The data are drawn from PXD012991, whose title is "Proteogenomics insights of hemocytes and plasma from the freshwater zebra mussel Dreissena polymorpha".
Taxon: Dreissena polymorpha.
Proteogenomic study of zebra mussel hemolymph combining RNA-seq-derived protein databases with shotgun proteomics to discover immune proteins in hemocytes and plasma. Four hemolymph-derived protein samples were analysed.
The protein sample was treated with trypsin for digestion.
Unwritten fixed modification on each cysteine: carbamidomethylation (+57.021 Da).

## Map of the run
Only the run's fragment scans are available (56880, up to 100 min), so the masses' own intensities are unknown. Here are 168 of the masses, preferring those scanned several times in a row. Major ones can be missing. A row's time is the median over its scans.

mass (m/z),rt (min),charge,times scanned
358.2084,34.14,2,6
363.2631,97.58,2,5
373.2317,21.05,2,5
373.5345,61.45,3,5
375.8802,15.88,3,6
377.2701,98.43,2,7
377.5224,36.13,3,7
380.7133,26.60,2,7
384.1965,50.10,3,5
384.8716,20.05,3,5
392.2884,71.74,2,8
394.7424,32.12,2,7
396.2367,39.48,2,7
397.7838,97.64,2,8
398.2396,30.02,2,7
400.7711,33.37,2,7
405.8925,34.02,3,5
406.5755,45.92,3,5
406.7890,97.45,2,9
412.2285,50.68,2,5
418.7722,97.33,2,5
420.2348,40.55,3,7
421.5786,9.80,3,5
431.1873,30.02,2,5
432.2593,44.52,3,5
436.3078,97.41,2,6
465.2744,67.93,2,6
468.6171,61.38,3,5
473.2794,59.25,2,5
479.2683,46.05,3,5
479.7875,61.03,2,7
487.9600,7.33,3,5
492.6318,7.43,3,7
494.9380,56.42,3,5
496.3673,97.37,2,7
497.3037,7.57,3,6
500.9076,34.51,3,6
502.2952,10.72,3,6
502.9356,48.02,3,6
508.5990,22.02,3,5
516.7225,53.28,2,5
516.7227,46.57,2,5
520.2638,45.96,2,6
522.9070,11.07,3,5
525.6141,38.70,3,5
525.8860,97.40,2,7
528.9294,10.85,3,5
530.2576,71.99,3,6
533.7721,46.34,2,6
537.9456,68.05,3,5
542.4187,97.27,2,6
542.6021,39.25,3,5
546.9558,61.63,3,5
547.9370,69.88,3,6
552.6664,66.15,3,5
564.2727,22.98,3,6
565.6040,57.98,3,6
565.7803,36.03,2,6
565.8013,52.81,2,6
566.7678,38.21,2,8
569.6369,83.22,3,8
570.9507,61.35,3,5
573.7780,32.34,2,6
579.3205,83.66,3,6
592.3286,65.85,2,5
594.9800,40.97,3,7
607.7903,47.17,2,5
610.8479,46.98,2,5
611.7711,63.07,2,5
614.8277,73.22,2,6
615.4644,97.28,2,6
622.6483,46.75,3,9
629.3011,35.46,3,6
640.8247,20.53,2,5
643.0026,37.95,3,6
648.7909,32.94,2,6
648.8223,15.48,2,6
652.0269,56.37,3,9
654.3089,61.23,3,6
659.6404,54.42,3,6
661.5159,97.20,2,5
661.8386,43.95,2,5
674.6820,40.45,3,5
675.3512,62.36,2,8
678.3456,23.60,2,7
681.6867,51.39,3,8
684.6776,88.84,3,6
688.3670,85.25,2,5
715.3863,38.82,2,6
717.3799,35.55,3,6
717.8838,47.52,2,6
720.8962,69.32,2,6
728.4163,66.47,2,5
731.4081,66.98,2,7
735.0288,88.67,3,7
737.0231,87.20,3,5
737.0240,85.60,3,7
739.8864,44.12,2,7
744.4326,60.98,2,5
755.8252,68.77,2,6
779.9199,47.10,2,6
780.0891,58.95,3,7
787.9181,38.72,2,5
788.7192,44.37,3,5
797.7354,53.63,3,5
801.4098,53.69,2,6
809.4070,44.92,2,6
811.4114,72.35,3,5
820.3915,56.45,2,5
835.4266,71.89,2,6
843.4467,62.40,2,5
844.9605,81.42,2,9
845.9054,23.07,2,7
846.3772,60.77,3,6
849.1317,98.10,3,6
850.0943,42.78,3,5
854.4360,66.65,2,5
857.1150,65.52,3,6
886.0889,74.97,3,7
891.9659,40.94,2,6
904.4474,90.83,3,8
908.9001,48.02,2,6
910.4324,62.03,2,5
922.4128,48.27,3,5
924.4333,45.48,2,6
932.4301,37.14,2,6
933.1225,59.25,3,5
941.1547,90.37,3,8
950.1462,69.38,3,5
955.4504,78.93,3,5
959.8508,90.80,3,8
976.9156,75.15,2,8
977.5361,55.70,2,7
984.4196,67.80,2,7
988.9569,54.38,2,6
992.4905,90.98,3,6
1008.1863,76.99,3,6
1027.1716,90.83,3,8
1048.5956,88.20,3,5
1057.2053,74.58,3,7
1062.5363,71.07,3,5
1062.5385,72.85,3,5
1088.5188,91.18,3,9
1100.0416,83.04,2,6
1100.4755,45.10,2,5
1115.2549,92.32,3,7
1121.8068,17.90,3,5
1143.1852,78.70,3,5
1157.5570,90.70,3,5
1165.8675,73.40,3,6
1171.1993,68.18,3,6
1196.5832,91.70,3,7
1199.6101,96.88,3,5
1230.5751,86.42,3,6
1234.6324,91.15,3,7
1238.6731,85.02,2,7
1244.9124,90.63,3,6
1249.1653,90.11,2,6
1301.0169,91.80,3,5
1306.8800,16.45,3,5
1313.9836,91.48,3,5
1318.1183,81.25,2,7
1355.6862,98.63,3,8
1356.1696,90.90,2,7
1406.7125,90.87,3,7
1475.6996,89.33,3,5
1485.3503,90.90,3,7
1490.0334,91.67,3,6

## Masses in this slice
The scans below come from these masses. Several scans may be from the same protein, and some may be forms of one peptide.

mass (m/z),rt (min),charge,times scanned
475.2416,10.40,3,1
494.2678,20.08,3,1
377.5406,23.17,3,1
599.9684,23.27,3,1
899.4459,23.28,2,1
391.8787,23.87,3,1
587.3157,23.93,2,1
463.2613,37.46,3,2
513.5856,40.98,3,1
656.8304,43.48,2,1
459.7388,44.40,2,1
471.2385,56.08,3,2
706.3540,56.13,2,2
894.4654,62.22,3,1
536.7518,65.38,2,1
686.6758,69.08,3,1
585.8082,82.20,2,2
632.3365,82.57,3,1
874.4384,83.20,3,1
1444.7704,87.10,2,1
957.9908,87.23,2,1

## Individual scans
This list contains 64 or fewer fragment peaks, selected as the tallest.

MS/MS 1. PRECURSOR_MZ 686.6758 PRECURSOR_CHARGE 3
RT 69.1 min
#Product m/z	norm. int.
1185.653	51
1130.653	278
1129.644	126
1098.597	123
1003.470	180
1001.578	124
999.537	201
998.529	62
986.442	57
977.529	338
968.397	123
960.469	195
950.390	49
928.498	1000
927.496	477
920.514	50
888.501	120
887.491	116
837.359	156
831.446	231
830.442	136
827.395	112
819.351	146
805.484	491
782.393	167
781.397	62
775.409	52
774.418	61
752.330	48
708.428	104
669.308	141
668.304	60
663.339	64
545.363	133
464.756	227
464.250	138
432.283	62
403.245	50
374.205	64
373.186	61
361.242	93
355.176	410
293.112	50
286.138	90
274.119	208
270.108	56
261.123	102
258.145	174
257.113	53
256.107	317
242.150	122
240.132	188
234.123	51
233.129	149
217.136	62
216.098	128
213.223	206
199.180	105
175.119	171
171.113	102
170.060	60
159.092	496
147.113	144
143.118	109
Potential peptides:
#1 ESKAEYEMLGDPYLATLK 98%
Peak annotations:
147.113 y1
361.242 y3
432.283 y4
545.363 y5
708.428 y6
805.484 y7
403.245 y7(2+)
920.514 y8
977.529 y9
837.359 b7
968.397 b8
819.351 b7-H2O
950.390 b8-H2O
Further peaks fit a co-eluting peptide: WSVAPPLCEAIK (2+), giving b2 274.119, b3 373.186, y7 830.442, y8 927.496, y9 998.529

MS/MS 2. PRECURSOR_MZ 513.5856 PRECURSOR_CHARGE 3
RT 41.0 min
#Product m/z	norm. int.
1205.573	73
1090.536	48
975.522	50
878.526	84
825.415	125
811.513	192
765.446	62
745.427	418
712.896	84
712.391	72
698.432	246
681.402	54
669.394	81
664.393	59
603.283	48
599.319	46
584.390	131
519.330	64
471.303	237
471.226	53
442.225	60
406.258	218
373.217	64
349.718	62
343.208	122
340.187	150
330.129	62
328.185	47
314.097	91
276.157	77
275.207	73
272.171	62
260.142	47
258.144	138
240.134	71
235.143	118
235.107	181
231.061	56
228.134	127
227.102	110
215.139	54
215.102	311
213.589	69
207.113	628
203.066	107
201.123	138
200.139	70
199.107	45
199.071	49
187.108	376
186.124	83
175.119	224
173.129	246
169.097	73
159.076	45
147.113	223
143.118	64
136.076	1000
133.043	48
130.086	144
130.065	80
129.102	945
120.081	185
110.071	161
Potential peptides:
#1 AYVDDTEPELMKK 99%
Peak annotations:
147.113 y1
275.207 y2
519.330 y4
745.427 y6
373.217 y6(2+)
975.522 y8
1090.536 y9
1205.573 y10
603.283 y10(2+)
235.107 b2
129.102 y1-H2O
130.086 y1-NH3
207.113 a2
330.129 internal-VDD
340.187 internal-PEL
471.226 internal-PELM
599.319 internal-PELMK
136.076 Y immonium

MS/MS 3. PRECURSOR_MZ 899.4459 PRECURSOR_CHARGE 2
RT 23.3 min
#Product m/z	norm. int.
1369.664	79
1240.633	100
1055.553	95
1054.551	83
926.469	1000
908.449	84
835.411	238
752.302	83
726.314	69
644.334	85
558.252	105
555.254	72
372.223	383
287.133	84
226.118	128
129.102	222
Potential peptides:
#1 AATGQEWKPGQGGASPQK 90%
Peak annotations:
372.223 y3
644.334 y7
926.469 y10
1054.551 y11
1240.633 y12
1369.664 y13
558.252 b6
129.102 y1-H2O
908.449 y10-H2O
226.118 b3-H2O
726.314 b7-H2O
287.133 internal-TGQ
1055.553 y11+i

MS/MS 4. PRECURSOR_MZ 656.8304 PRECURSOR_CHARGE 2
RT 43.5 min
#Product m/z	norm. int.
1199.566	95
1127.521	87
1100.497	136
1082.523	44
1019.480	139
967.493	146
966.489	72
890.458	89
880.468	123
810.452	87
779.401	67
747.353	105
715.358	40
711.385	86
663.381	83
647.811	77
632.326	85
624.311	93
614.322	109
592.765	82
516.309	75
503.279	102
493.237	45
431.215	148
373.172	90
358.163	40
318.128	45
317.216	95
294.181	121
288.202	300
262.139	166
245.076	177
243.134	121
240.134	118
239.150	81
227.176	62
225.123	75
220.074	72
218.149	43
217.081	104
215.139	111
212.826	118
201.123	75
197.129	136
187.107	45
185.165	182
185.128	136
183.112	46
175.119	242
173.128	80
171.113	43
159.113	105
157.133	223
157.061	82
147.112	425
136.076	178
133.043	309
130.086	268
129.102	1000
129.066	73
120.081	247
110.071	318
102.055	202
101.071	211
Potential peptides:
#1 LACSTDFQAAVK isolated at M+2 98%
Peak annotations:
147.112 y1
317.216 y3
516.309 y5
663.381 y6
966.489 y9
185.128 b2
129.102 y1-H2O
130.086 y1-NH3
157.133 a2
101.071 Q immonium
120.081 F immonium
133.043 C(cam) immonium
967.493 y9+i

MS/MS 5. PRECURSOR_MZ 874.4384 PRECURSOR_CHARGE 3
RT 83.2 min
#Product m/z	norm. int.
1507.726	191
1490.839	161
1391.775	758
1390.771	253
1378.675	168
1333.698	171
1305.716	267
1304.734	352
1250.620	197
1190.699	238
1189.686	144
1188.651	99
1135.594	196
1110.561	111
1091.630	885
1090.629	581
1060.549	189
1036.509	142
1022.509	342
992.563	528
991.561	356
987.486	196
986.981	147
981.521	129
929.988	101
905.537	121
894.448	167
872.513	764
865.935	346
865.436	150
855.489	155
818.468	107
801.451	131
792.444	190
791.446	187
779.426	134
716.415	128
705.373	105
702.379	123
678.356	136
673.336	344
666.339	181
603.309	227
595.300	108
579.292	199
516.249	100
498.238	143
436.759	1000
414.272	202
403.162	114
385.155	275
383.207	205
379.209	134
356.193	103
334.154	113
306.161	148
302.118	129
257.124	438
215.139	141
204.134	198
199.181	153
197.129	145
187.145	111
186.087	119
Potential peptides:
#1 LTWFVDQGLVDGWDDPRFPTVR isolated at M+2 90%
Peak annotations:
872.513 y7
436.759 y7(2+)
673.336 y11(2+)
865.436 y15(2+)
986.981 y17(2+)
1036.509 y18(2+)
215.139 b2
1060.549 b9
855.489 y7-NH3
197.129 b2-H2O
383.207 b3-H2O
187.145 a2
865.935 y15(2+)+i
987.486 y17(2+)+i

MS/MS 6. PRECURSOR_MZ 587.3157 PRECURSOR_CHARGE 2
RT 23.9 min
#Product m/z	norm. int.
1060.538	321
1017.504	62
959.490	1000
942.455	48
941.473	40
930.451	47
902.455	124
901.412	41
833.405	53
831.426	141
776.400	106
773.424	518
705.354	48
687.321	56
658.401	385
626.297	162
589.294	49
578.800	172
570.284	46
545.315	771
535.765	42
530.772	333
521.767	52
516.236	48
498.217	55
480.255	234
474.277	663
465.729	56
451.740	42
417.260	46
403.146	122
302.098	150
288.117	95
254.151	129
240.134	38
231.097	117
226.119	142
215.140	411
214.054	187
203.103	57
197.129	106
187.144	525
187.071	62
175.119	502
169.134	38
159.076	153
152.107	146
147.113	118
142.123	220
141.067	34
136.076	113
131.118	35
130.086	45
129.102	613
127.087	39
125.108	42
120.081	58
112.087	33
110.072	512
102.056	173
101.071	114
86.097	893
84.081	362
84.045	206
Potential peptides:
#1 LTGEDLAGGGKR 99%
Peak annotations:
175.119 y1
417.260 y4
474.277 y5
545.315 y6
658.401 y7
773.424 y8
902.455 y9
451.740 y9(2+)
959.490 y10
480.255 y10(2+)
1060.538 y11
530.772 y11(2+)
215.140 b2
516.236 b5
941.473 y10-H2O
942.455 y10-NH3
521.767 y11-H2O(2+)
197.129 b2-H2O
254.151 b3-H2O
498.217 b5-H2O
187.144 a2
578.800 prec-NH3(2+)
141.067 internal-TG-H2O
159.076 internal-TG
187.071 internal-GE
288.117 internal-TGE
302.098 internal-GED
403.146 internal-TGED
84.045 E-H2O immonium
84.081 K-NH3 immonium
86.097 L/I immonium
102.056 E immonium
112.087 R-NH3 immonium

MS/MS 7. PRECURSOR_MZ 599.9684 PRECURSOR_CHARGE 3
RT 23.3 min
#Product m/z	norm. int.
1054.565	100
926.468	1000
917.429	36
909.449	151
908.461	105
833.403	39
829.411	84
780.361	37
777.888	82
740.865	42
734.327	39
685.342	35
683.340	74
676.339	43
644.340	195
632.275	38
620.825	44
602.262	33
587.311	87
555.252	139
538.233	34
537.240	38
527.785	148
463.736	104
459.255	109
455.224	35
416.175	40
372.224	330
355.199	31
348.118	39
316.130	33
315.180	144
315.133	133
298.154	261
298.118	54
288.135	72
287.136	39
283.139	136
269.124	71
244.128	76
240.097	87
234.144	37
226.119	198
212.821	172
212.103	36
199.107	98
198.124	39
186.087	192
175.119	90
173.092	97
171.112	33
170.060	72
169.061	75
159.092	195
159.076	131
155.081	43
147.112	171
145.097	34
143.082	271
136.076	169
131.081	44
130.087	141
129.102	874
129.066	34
The same neutral mass as scan 3, in a different charge state and at about the same time. Recurring here: that scan's y3, y7, y10 and y11.
Potential peptides:
#1 AATGQEWKPGQGGASPQK 99%
Peak annotations:
147.112 y1
372.224 y3
459.255 y4
587.311 y6
644.340 y7
829.411 y9
926.468 y10
463.736 y10(2+)
1054.565 y11
527.785 y11(2+)
620.825 y12(2+)
685.342 y13(2+)
777.888 y15(2+)
143.082 b2
244.128 b3
129.102 y1-H2O
130.087 y1-NH3
355.199 y3-NH3
908.461 y10-H2O
909.449 y10-NH3
455.224 y10-NH3(2+)
676.339 y13-H2O(2+)
740.865 y14-NH3(2+)
226.119 b3-H2O
283.139 b4-H2O
129.066 internal-GA
131.081 internal-TG-CO
145.097 internal-AT-CO
155.081 internal-PG
159.076 internal-TG
173.092 internal-AT
186.087 internal-GQ
269.124 internal-TGQ-H2O
287.136 internal-TGQ
288.135 internal-EW-CO
298.118 internal-EW-H2O
315.180 internal-WK
316.130 internal-EW
416.175 internal-TGQE
159.092 W immonium

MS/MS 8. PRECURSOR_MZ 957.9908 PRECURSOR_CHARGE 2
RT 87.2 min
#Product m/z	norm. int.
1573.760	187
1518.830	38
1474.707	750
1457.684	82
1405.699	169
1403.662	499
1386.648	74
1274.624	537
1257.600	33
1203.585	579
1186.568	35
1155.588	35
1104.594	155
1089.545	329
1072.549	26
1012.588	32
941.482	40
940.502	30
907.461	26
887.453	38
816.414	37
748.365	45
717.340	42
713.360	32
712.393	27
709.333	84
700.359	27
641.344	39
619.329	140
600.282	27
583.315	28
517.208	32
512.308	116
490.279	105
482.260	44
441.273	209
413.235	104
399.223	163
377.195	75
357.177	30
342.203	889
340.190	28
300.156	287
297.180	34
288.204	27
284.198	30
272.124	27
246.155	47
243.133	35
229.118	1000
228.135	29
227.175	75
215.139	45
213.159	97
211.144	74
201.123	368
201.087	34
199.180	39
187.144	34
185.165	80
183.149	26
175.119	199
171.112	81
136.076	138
Potential peptides:
#1 DLLVAEANMPLEELMAR 99%
Peak annotations:
175.119 y1
246.155 y2
377.195 y3
490.279 y4
619.329 y5
748.365 y6
1089.545 y9
1203.585 y10
1274.624 y11
1403.662 y12
1474.707 y13
1573.760 y14
229.118 b2
342.203 b3
441.273 b4
512.308 b5
641.344 b6
712.393 b7
940.502 y8-H2O
941.482 y8-NH3
1186.568 y10-NH3
1257.600 y11-NH3
1386.648 y12-NH3
1457.684 y13-NH3
201.123 a2
171.112 internal-VA
183.149 internal-PL-CO
185.165 internal-LV-CO
199.180 internal-LL-CO
201.087 internal-AE
211.144 internal-PL
213.159 internal-LV
215.139 internal-LE-CO
227.175 internal-LL
243.133 internal-LE
272.124 internal-AEA
284.198 internal-LVA
300.156 internal-VAE

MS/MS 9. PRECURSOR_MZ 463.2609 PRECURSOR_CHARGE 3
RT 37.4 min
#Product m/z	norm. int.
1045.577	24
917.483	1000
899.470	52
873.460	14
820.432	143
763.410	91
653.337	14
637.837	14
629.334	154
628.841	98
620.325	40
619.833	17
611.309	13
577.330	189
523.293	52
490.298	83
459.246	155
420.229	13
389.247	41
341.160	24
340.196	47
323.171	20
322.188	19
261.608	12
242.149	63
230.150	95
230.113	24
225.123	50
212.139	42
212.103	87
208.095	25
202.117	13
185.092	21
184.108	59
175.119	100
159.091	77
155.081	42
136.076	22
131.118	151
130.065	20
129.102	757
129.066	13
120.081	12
Potential peptides:
#1 IQTKPGWSTTLR 99%
Peak annotations:
175.119 y1
389.247 y3
490.298 y4
577.330 y5
763.410 y6
820.432 y7
917.483 y8
459.246 y8(2+)
1045.577 y9
523.293 y9(2+)
242.149 b2
899.470 y8-H2O
628.841 y11-H2O(2+)
629.334 y11-NH3(2+)
225.123 b2-NH3
155.081 internal-PG
202.117 internal-QT-CO
212.103 internal-QT-H2O
212.139 internal-TK-H2O
230.113 internal-QT
230.150 internal-TK
341.160 internal-PGW
159.091 W immonium

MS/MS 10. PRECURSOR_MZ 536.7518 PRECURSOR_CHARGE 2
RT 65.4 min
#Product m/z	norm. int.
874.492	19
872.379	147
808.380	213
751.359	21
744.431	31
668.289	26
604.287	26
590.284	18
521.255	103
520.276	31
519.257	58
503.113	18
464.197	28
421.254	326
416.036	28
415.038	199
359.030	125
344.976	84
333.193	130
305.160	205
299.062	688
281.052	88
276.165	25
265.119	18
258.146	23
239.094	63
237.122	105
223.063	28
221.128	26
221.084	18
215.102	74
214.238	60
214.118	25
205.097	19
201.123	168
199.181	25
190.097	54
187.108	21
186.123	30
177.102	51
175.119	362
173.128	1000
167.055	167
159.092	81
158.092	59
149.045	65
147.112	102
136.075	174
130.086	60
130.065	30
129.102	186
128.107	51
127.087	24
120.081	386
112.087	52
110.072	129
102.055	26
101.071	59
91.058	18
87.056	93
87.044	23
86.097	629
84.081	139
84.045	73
Potential peptides:
#1 TVGFM(ox)GMWK 70%
#2 SLGFM(ox)GMWK 15%
Peak annotations for the leading candidate:
147.112 y1
333.193 y2
521.255 y4
668.289 y5
872.379 y7
201.123 b2
258.146 b3
129.102 y1-H2O
130.086 y1-NH3
604.287 y5-CH4SO
751.359 y6-CH4SO
808.380 y7-CH4SO
173.128 a2
84.081 K-NH3 immonium
120.081 F immonium
159.092 W immonium

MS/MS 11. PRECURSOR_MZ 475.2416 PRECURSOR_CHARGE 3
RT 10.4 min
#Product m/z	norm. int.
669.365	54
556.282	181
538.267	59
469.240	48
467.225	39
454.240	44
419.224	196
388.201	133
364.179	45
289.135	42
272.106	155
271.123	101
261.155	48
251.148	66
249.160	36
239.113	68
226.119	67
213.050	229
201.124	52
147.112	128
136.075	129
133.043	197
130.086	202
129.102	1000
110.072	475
Potential peptides:
#1 CKVETHLHTGNK 99%
Peak annotations:
147.112 y1
261.155 y2
419.224 y4
556.282 y5
669.365 y6
454.240 y8(2+)
289.135 b2
388.201 b3
129.102 y1-H2O
130.086 y1-NH3
538.267 y5-H2O
271.123 b2-H2O
272.106 b2-NH3
133.043 a1
469.240 prec-H2O(3+)
239.113 internal-TH
251.148 internal-HL
467.225 internal-VETH
110.072 H immonium

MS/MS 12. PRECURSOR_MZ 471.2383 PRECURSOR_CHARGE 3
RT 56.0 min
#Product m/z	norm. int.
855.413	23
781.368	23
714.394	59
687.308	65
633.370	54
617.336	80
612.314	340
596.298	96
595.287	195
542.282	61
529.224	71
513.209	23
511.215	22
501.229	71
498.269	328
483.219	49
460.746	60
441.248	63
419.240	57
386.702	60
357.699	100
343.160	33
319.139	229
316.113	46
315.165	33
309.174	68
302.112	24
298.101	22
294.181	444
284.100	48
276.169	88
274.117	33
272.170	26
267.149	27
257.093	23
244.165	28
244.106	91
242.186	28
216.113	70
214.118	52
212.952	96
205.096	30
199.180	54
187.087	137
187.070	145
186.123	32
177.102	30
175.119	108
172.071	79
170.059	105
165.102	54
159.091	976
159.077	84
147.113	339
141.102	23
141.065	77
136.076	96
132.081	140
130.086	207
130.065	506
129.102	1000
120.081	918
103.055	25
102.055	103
Potential peptides:
#1 IKGEEGWNGFFK 99%
Peak annotations:
147.113 y1
294.181 y2
441.248 y3
498.269 y4
612.314 y5
855.413 y7
242.186 b2
129.102 y1-H2O
130.086 y1-NH3
276.169 y2-H2O
595.287 y5-NH3
781.368 y6-NH3
141.102 b3-H2O(2+)
596.298 b6-H2O
159.077 internal-GE-CO
172.071 internal-NG
177.102 internal-GF-CO
186.123 internal-KG
187.070 internal-GE
205.096 internal-GF
216.113 internal-GW-CO
244.106 internal-GW
298.101 internal-GEE-H2O
315.165 internal-KGE
316.113 internal-GEE
319.139 internal-NGF
102.055 E immonium
120.081 F immonium
159.091 W immonium

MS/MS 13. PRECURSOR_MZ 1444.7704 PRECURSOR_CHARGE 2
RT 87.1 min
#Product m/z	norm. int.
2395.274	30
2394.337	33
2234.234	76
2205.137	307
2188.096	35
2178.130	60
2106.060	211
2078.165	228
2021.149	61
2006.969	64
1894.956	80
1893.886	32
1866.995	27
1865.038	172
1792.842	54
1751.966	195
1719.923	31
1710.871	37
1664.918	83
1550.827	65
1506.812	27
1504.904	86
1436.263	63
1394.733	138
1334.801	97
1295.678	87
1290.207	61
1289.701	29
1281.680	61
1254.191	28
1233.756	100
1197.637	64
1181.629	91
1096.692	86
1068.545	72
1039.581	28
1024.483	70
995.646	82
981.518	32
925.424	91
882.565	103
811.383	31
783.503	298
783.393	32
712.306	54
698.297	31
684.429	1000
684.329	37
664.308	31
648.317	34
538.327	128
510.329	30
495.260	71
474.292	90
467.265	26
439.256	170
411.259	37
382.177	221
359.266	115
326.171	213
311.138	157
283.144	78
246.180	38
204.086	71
Potential peptides:
#1 YFALCGVGGVLSCGLTHTLVVPLDLVK 99%
Peak annotations:
246.180 y2
359.266 y3
474.292 y4
684.429 y6
783.503 y7
882.565 y8
995.646 y9
1096.692 y10
1233.756 y11
1334.801 y12
1504.904 y14
1664.918 y15
1751.966 y16
1865.038 y17
2021.149 y19
2078.165 y20
1039.581 y20(2+)
2234.234 y22
1197.637 y23(2+)
1254.191 y24(2+)
1289.701 y25(2+)
311.138 b2
382.177 b3
495.260 b4
712.306 b6
811.383 b7
925.424 b9
1024.483 b10
1792.842 b17
1893.886 b18
2006.969 b19
2106.060 b20
2205.137 b21
283.144 a2
467.265 a4
1436.263 prec-NH3(2+)
326.171 internal-PLD
439.256 internal-PLDL
1290.207 y25(2+)+i

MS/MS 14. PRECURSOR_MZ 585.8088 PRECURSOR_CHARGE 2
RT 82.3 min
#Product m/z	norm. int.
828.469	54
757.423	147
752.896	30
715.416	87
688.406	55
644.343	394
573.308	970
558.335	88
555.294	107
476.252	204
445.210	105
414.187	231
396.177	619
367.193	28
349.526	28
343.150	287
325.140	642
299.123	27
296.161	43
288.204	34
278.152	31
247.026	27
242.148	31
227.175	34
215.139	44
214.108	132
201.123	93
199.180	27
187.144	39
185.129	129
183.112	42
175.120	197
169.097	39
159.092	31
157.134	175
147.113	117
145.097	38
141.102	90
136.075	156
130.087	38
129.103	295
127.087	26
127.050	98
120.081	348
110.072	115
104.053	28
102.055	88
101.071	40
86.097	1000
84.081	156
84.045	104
Potential peptides: unidentified

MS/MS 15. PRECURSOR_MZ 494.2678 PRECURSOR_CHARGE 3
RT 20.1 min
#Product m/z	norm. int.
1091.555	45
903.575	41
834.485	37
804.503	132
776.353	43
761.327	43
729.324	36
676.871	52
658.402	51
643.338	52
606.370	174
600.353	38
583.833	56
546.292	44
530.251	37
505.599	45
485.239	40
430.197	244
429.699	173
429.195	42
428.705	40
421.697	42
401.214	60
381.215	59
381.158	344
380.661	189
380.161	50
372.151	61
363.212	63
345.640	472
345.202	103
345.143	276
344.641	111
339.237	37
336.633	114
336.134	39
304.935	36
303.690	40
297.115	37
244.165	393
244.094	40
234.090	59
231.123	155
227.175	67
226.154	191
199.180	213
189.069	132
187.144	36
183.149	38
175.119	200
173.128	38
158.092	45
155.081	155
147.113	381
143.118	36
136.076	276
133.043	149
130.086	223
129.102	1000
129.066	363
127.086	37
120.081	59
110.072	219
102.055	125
Potential peptides:
#1 GAADGFKEVPKHPK 99%
Peak annotations:
147.113 y1
244.165 y2
606.370 y5
303.690 y5(2+)
834.485 y7
583.833 y10(2+)
676.871 y12(2+)
129.066 b2
372.151 b5
776.353 b8
129.102 y1-H2O
130.086 y1-NH3
226.154 y2-H2O
363.212 y3-H2O
297.115 b4-H2O
429.699 b9-NH3(2+)
244.094 internal-ADG
102.055 E immonium
110.072 H immonium
120.081 F immonium

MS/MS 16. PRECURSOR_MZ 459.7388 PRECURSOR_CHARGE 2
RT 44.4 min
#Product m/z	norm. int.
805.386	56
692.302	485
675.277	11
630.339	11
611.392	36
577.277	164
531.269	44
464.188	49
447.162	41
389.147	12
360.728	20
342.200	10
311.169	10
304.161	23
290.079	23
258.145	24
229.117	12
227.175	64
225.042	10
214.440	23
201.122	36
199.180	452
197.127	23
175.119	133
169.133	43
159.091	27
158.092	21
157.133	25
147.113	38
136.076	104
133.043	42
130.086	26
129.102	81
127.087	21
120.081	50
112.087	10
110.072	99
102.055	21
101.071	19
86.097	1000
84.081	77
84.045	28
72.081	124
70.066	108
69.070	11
Potential peptides:
#1 LIDLCER 99%
Peak annotations:
175.119 y1
304.161 y2
464.188 y3
577.277 y4
692.302 y5
805.386 y6
227.175 b2
342.200 b3
158.092 y1-NH3
447.162 y3-NH3
675.277 y5-NH3
199.180 a2
201.122 internal-ID-CO
229.117 internal-ID
290.079 internal-CE
389.147 internal-DLC
84.045 E-H2O immonium
86.097 L/I immonium
102.055 E immonium
112.087 R-NH3 immonium
133.043 C(cam) immonium

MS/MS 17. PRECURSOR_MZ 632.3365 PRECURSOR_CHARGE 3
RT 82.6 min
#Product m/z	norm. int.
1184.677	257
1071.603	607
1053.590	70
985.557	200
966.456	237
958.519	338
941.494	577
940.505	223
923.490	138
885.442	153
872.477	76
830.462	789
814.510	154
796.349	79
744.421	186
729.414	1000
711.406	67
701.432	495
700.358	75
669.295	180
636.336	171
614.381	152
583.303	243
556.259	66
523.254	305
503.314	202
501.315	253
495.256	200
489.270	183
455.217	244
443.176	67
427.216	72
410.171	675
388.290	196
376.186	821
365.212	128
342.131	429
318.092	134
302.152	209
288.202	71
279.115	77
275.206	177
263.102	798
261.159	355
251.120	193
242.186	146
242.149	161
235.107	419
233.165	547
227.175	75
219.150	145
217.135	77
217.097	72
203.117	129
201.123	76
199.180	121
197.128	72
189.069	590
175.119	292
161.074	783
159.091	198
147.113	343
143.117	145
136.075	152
Potential peptides:
#1 GMIFDFLLQTPEDLKK 99%
Peak annotations:
147.113 y1
275.206 y2
388.290 y3
503.314 y4
729.414 y6
365.212 y6(2+)
830.462 y7
958.519 y8
1071.603 y9
1184.677 y10
189.069 b2
302.152 b3
711.406 y6-H2O
940.505 y8-H2O
941.494 y8-NH3
1053.590 y9-H2O
161.074 a2
342.131 internal-PED
376.186 internal-IFD
410.171 internal-FDF
443.176 internal-TPED
489.270 internal-DFLL
523.254 internal-IFDF

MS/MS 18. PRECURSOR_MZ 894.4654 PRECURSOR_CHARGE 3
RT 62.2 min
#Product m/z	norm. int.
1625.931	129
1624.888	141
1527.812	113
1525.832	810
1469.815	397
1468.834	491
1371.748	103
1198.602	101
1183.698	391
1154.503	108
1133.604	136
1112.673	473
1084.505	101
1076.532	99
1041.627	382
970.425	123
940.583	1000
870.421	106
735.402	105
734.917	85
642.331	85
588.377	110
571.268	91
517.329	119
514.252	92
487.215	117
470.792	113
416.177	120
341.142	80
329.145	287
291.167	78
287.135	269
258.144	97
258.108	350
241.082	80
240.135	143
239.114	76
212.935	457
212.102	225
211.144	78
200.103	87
Potential peptides:
#1 SAQEAGPVSTEVGPGMAATPAALALKEK 90%
Peak annotations:
517.329 y4
588.377 y5
940.583 y9
470.792 y9(2+)
1041.627 y10
1112.673 y11
1183.698 y12
1371.748 y14
1468.834 y15
734.917 y15(2+)
1525.832 y16
1624.888 y17
1133.604 y24(2+)
287.135 b3
416.177 b4
487.215 b5
258.144 y2-H2O
200.103 internal-AQ
212.102 internal-GPG
240.135 internal-PAA
258.108 internal-QE
329.145 internal-AQE
514.252 internal-PVSTE

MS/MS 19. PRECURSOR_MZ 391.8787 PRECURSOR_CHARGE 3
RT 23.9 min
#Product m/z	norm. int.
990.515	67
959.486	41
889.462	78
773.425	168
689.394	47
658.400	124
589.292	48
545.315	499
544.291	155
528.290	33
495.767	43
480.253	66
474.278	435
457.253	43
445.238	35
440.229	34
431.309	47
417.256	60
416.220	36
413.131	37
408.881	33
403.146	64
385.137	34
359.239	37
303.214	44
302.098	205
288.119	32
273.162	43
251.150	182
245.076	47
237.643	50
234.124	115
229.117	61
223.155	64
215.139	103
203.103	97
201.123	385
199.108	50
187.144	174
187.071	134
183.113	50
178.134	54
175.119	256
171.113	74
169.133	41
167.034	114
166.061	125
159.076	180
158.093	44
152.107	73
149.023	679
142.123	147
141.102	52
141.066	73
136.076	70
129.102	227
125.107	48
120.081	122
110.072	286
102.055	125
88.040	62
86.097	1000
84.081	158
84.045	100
Same neutral mass as scan 6, in a different charge state and at about the same time. The peaks in common include scan 6's y1, y4, y5, y6, y7, y8, y10 and y10(2+).
Potential peptides:
#1 LTGEDLAGGGKR 99%
Peak annotations:
175.119 y1
303.214 y2
417.256 y4
474.278 y5
237.643 y5(2+)
545.315 y6
273.162 y6(2+)
658.400 y7
773.425 y8
959.486 y10
480.253 y10(2+)
215.139 b2
158.093 y1-NH3
457.253 y5-NH3
528.290 y6-NH3
187.144 a2
288.119 internal-TGE
302.098 internal-GED
403.146 internal-TGED
84.045 E-H2O immonium
84.081 K-NH3 immonium
86.097 L/I immonium
88.040 D immonium
102.055 E immonium

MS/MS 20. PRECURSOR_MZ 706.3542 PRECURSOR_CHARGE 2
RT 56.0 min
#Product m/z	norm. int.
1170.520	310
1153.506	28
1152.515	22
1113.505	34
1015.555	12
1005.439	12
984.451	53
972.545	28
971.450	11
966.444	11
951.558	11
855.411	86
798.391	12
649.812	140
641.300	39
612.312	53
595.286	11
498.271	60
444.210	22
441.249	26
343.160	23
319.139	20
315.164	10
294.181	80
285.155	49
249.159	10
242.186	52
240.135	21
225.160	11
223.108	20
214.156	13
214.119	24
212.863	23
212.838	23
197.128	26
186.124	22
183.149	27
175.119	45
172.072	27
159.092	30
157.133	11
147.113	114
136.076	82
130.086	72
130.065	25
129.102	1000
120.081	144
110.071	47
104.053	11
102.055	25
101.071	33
Same neutral mass as scan 12, in a different charge state and at about the same time. The peaks in common include that scan's b2, y1, y2, y3, y4, y5 and y7.
Potential peptides:
#1 IKGEEGWNGFFK 99%
Peak annotations:
147.113 y1
294.181 y2
441.249 y3
498.271 y4
612.312 y5
798.391 y6
855.411 y7
984.451 y8
1113.505 y9
1170.520 y10
649.812 y11(2+)
242.186 b2
971.450 b9
129.102 y1-H2O
130.086 y1-NH3
595.286 y5-NH3
966.444 y8-H2O
1152.515 y10-H2O
1153.506 y10-NH3
641.300 y11-NH3(2+)
225.160 b2-NH3
172.072 internal-NG
186.124 internal-KG
315.164 internal-KGE
319.139 internal-NGF
444.210 internal-KGEE
102.055 E immonium
120.081 F immonium
159.092 W immonium

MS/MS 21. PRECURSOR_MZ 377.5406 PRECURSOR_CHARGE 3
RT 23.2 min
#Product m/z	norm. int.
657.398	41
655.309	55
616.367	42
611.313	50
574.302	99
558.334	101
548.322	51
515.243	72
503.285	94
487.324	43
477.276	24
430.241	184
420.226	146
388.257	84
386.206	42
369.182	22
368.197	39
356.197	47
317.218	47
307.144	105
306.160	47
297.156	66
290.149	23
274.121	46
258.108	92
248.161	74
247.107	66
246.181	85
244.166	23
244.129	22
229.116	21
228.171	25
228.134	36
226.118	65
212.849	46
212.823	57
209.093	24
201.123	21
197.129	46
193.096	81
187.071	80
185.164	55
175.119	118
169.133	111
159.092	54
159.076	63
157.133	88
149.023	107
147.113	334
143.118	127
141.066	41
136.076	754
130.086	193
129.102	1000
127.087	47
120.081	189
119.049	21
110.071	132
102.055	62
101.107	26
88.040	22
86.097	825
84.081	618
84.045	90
Potential peptides:
#1 ADKAEIDAAVK 99%
Peak annotations:
147.113 y1
246.181 y2
317.218 y3
388.257 y4
503.285 y5
616.367 y6
187.071 b2
386.206 b4
515.243 b5
129.102 y1-H2O
130.086 y1-NH3
228.171 y2-H2O
297.156 b3-H2O
368.197 b4-H2O
159.076 a2
258.108 internal-DAA
84.045 E-H2O immonium
84.081 K-NH3 immonium
86.097 L/I immonium
88.040 D immonium
101.107 K immonium
102.055 E immonium

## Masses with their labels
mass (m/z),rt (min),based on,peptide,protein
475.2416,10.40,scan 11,CKVETHLHTGNK,glutamate--tRNA ligase (A0A9D4LF73)
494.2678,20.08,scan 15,GAADGFKEVPKHPK,glutamate--tRNA ligase (A0A9D4LF73)
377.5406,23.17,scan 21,ADKAEIDAAVK,glutamate--tRNA ligase (A0A9D4LF73)
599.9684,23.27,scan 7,AATGQEWKPGQGGASPQK,glutamate--tRNA ligase (A0A9D4LF73)
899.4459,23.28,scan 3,AATGQEWKPGQGGASPQK,glutamate--tRNA ligase (A0A9D4LF73)
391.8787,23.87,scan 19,LTGEDLAGGGKR,glutamate--tRNA ligase (A0A9D4LF73)
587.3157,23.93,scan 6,LTGEDLAGGGKR,glutamate--tRNA ligase (A0A9D4LF73)
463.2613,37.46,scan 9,IQTKPGWSTTLR,"Phosphate carrier protein, mitochondrial (A0A9D4MIA6)"
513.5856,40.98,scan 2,AYVDDTEPELMKK,glutamate--tRNA ligase (A0A9D4LF73)
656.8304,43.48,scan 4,LACSTDFQAAVK isolated at M+2,glutamate--tRNA ligase (A0A9D4LF73)
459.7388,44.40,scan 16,LIDLCER,glutamate--tRNA ligase (A0A9D4LF73)
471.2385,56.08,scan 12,IKGEEGWNGFFK,"Phosphate carrier protein, mitochondrial (A0A9D4MIA6)"
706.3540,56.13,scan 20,IKGEEGWNGFFK,"Phosphate carrier protein, mitochondrial (A0A9D4MIA6)"
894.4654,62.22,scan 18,SAQEAGPVSTEVGPGMAATPAALALKEK,glutamate--tRNA ligase (A0A9D4LF73)
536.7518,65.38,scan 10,TVGFM(ox)GMWK (uncertain),"a variant or close relative of Phosphate carrier protein, mitochondrial (A0A9D4MIA6), if the peptide is right"
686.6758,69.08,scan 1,ESKAEYEMLGDPYLATLK,glutamate--tRNA ligase (A0A9D4LF73)
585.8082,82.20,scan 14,unlabelled,-
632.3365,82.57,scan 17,GMIFDFLLQTPEDLKK,Uroporphyrinogen decarboxylase (A0A9D4BB84)
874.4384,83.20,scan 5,LTWFVDQGLVDGWDDPRFPTVR isolated at M+2,glutamate--tRNA ligase (A0A9D4LF73)
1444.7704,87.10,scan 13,YFALCGVGGVLSCGLTHTLVVPLDLVK,"Phosphate carrier protein, mitochondrial (A0A9D4MIA6)"
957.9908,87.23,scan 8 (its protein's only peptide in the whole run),DLLVAEANMPLEELMAR,protein-serine/threonine phosphatase (A0A9D4HV18) (rests on one peptide)

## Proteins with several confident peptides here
- Scans 1, 2, 3, 4, 5, 6, 7, 11, 15, 16, 18, 19 and 21: 11 peptides of glutamate--tRNA ligase (DPMN_099583, A0A9D4LF73). These scans cover residues 88-99, 280-286, 293-305, 363-374, 442-463, 526-539, 651-668, 798-808, 965-982, 987-1014 and 1052-1063 of its 1199 residues.
- Scans 9, 12, 13 and 20: 3 peptides of Phosphate carrier protein, mitochondrial (DPMN_000466, A0A9D4MIA6). These scans cover residues 40-66, 166-177 and 183-194 of its 337 residues. Scan 10 may belong here too.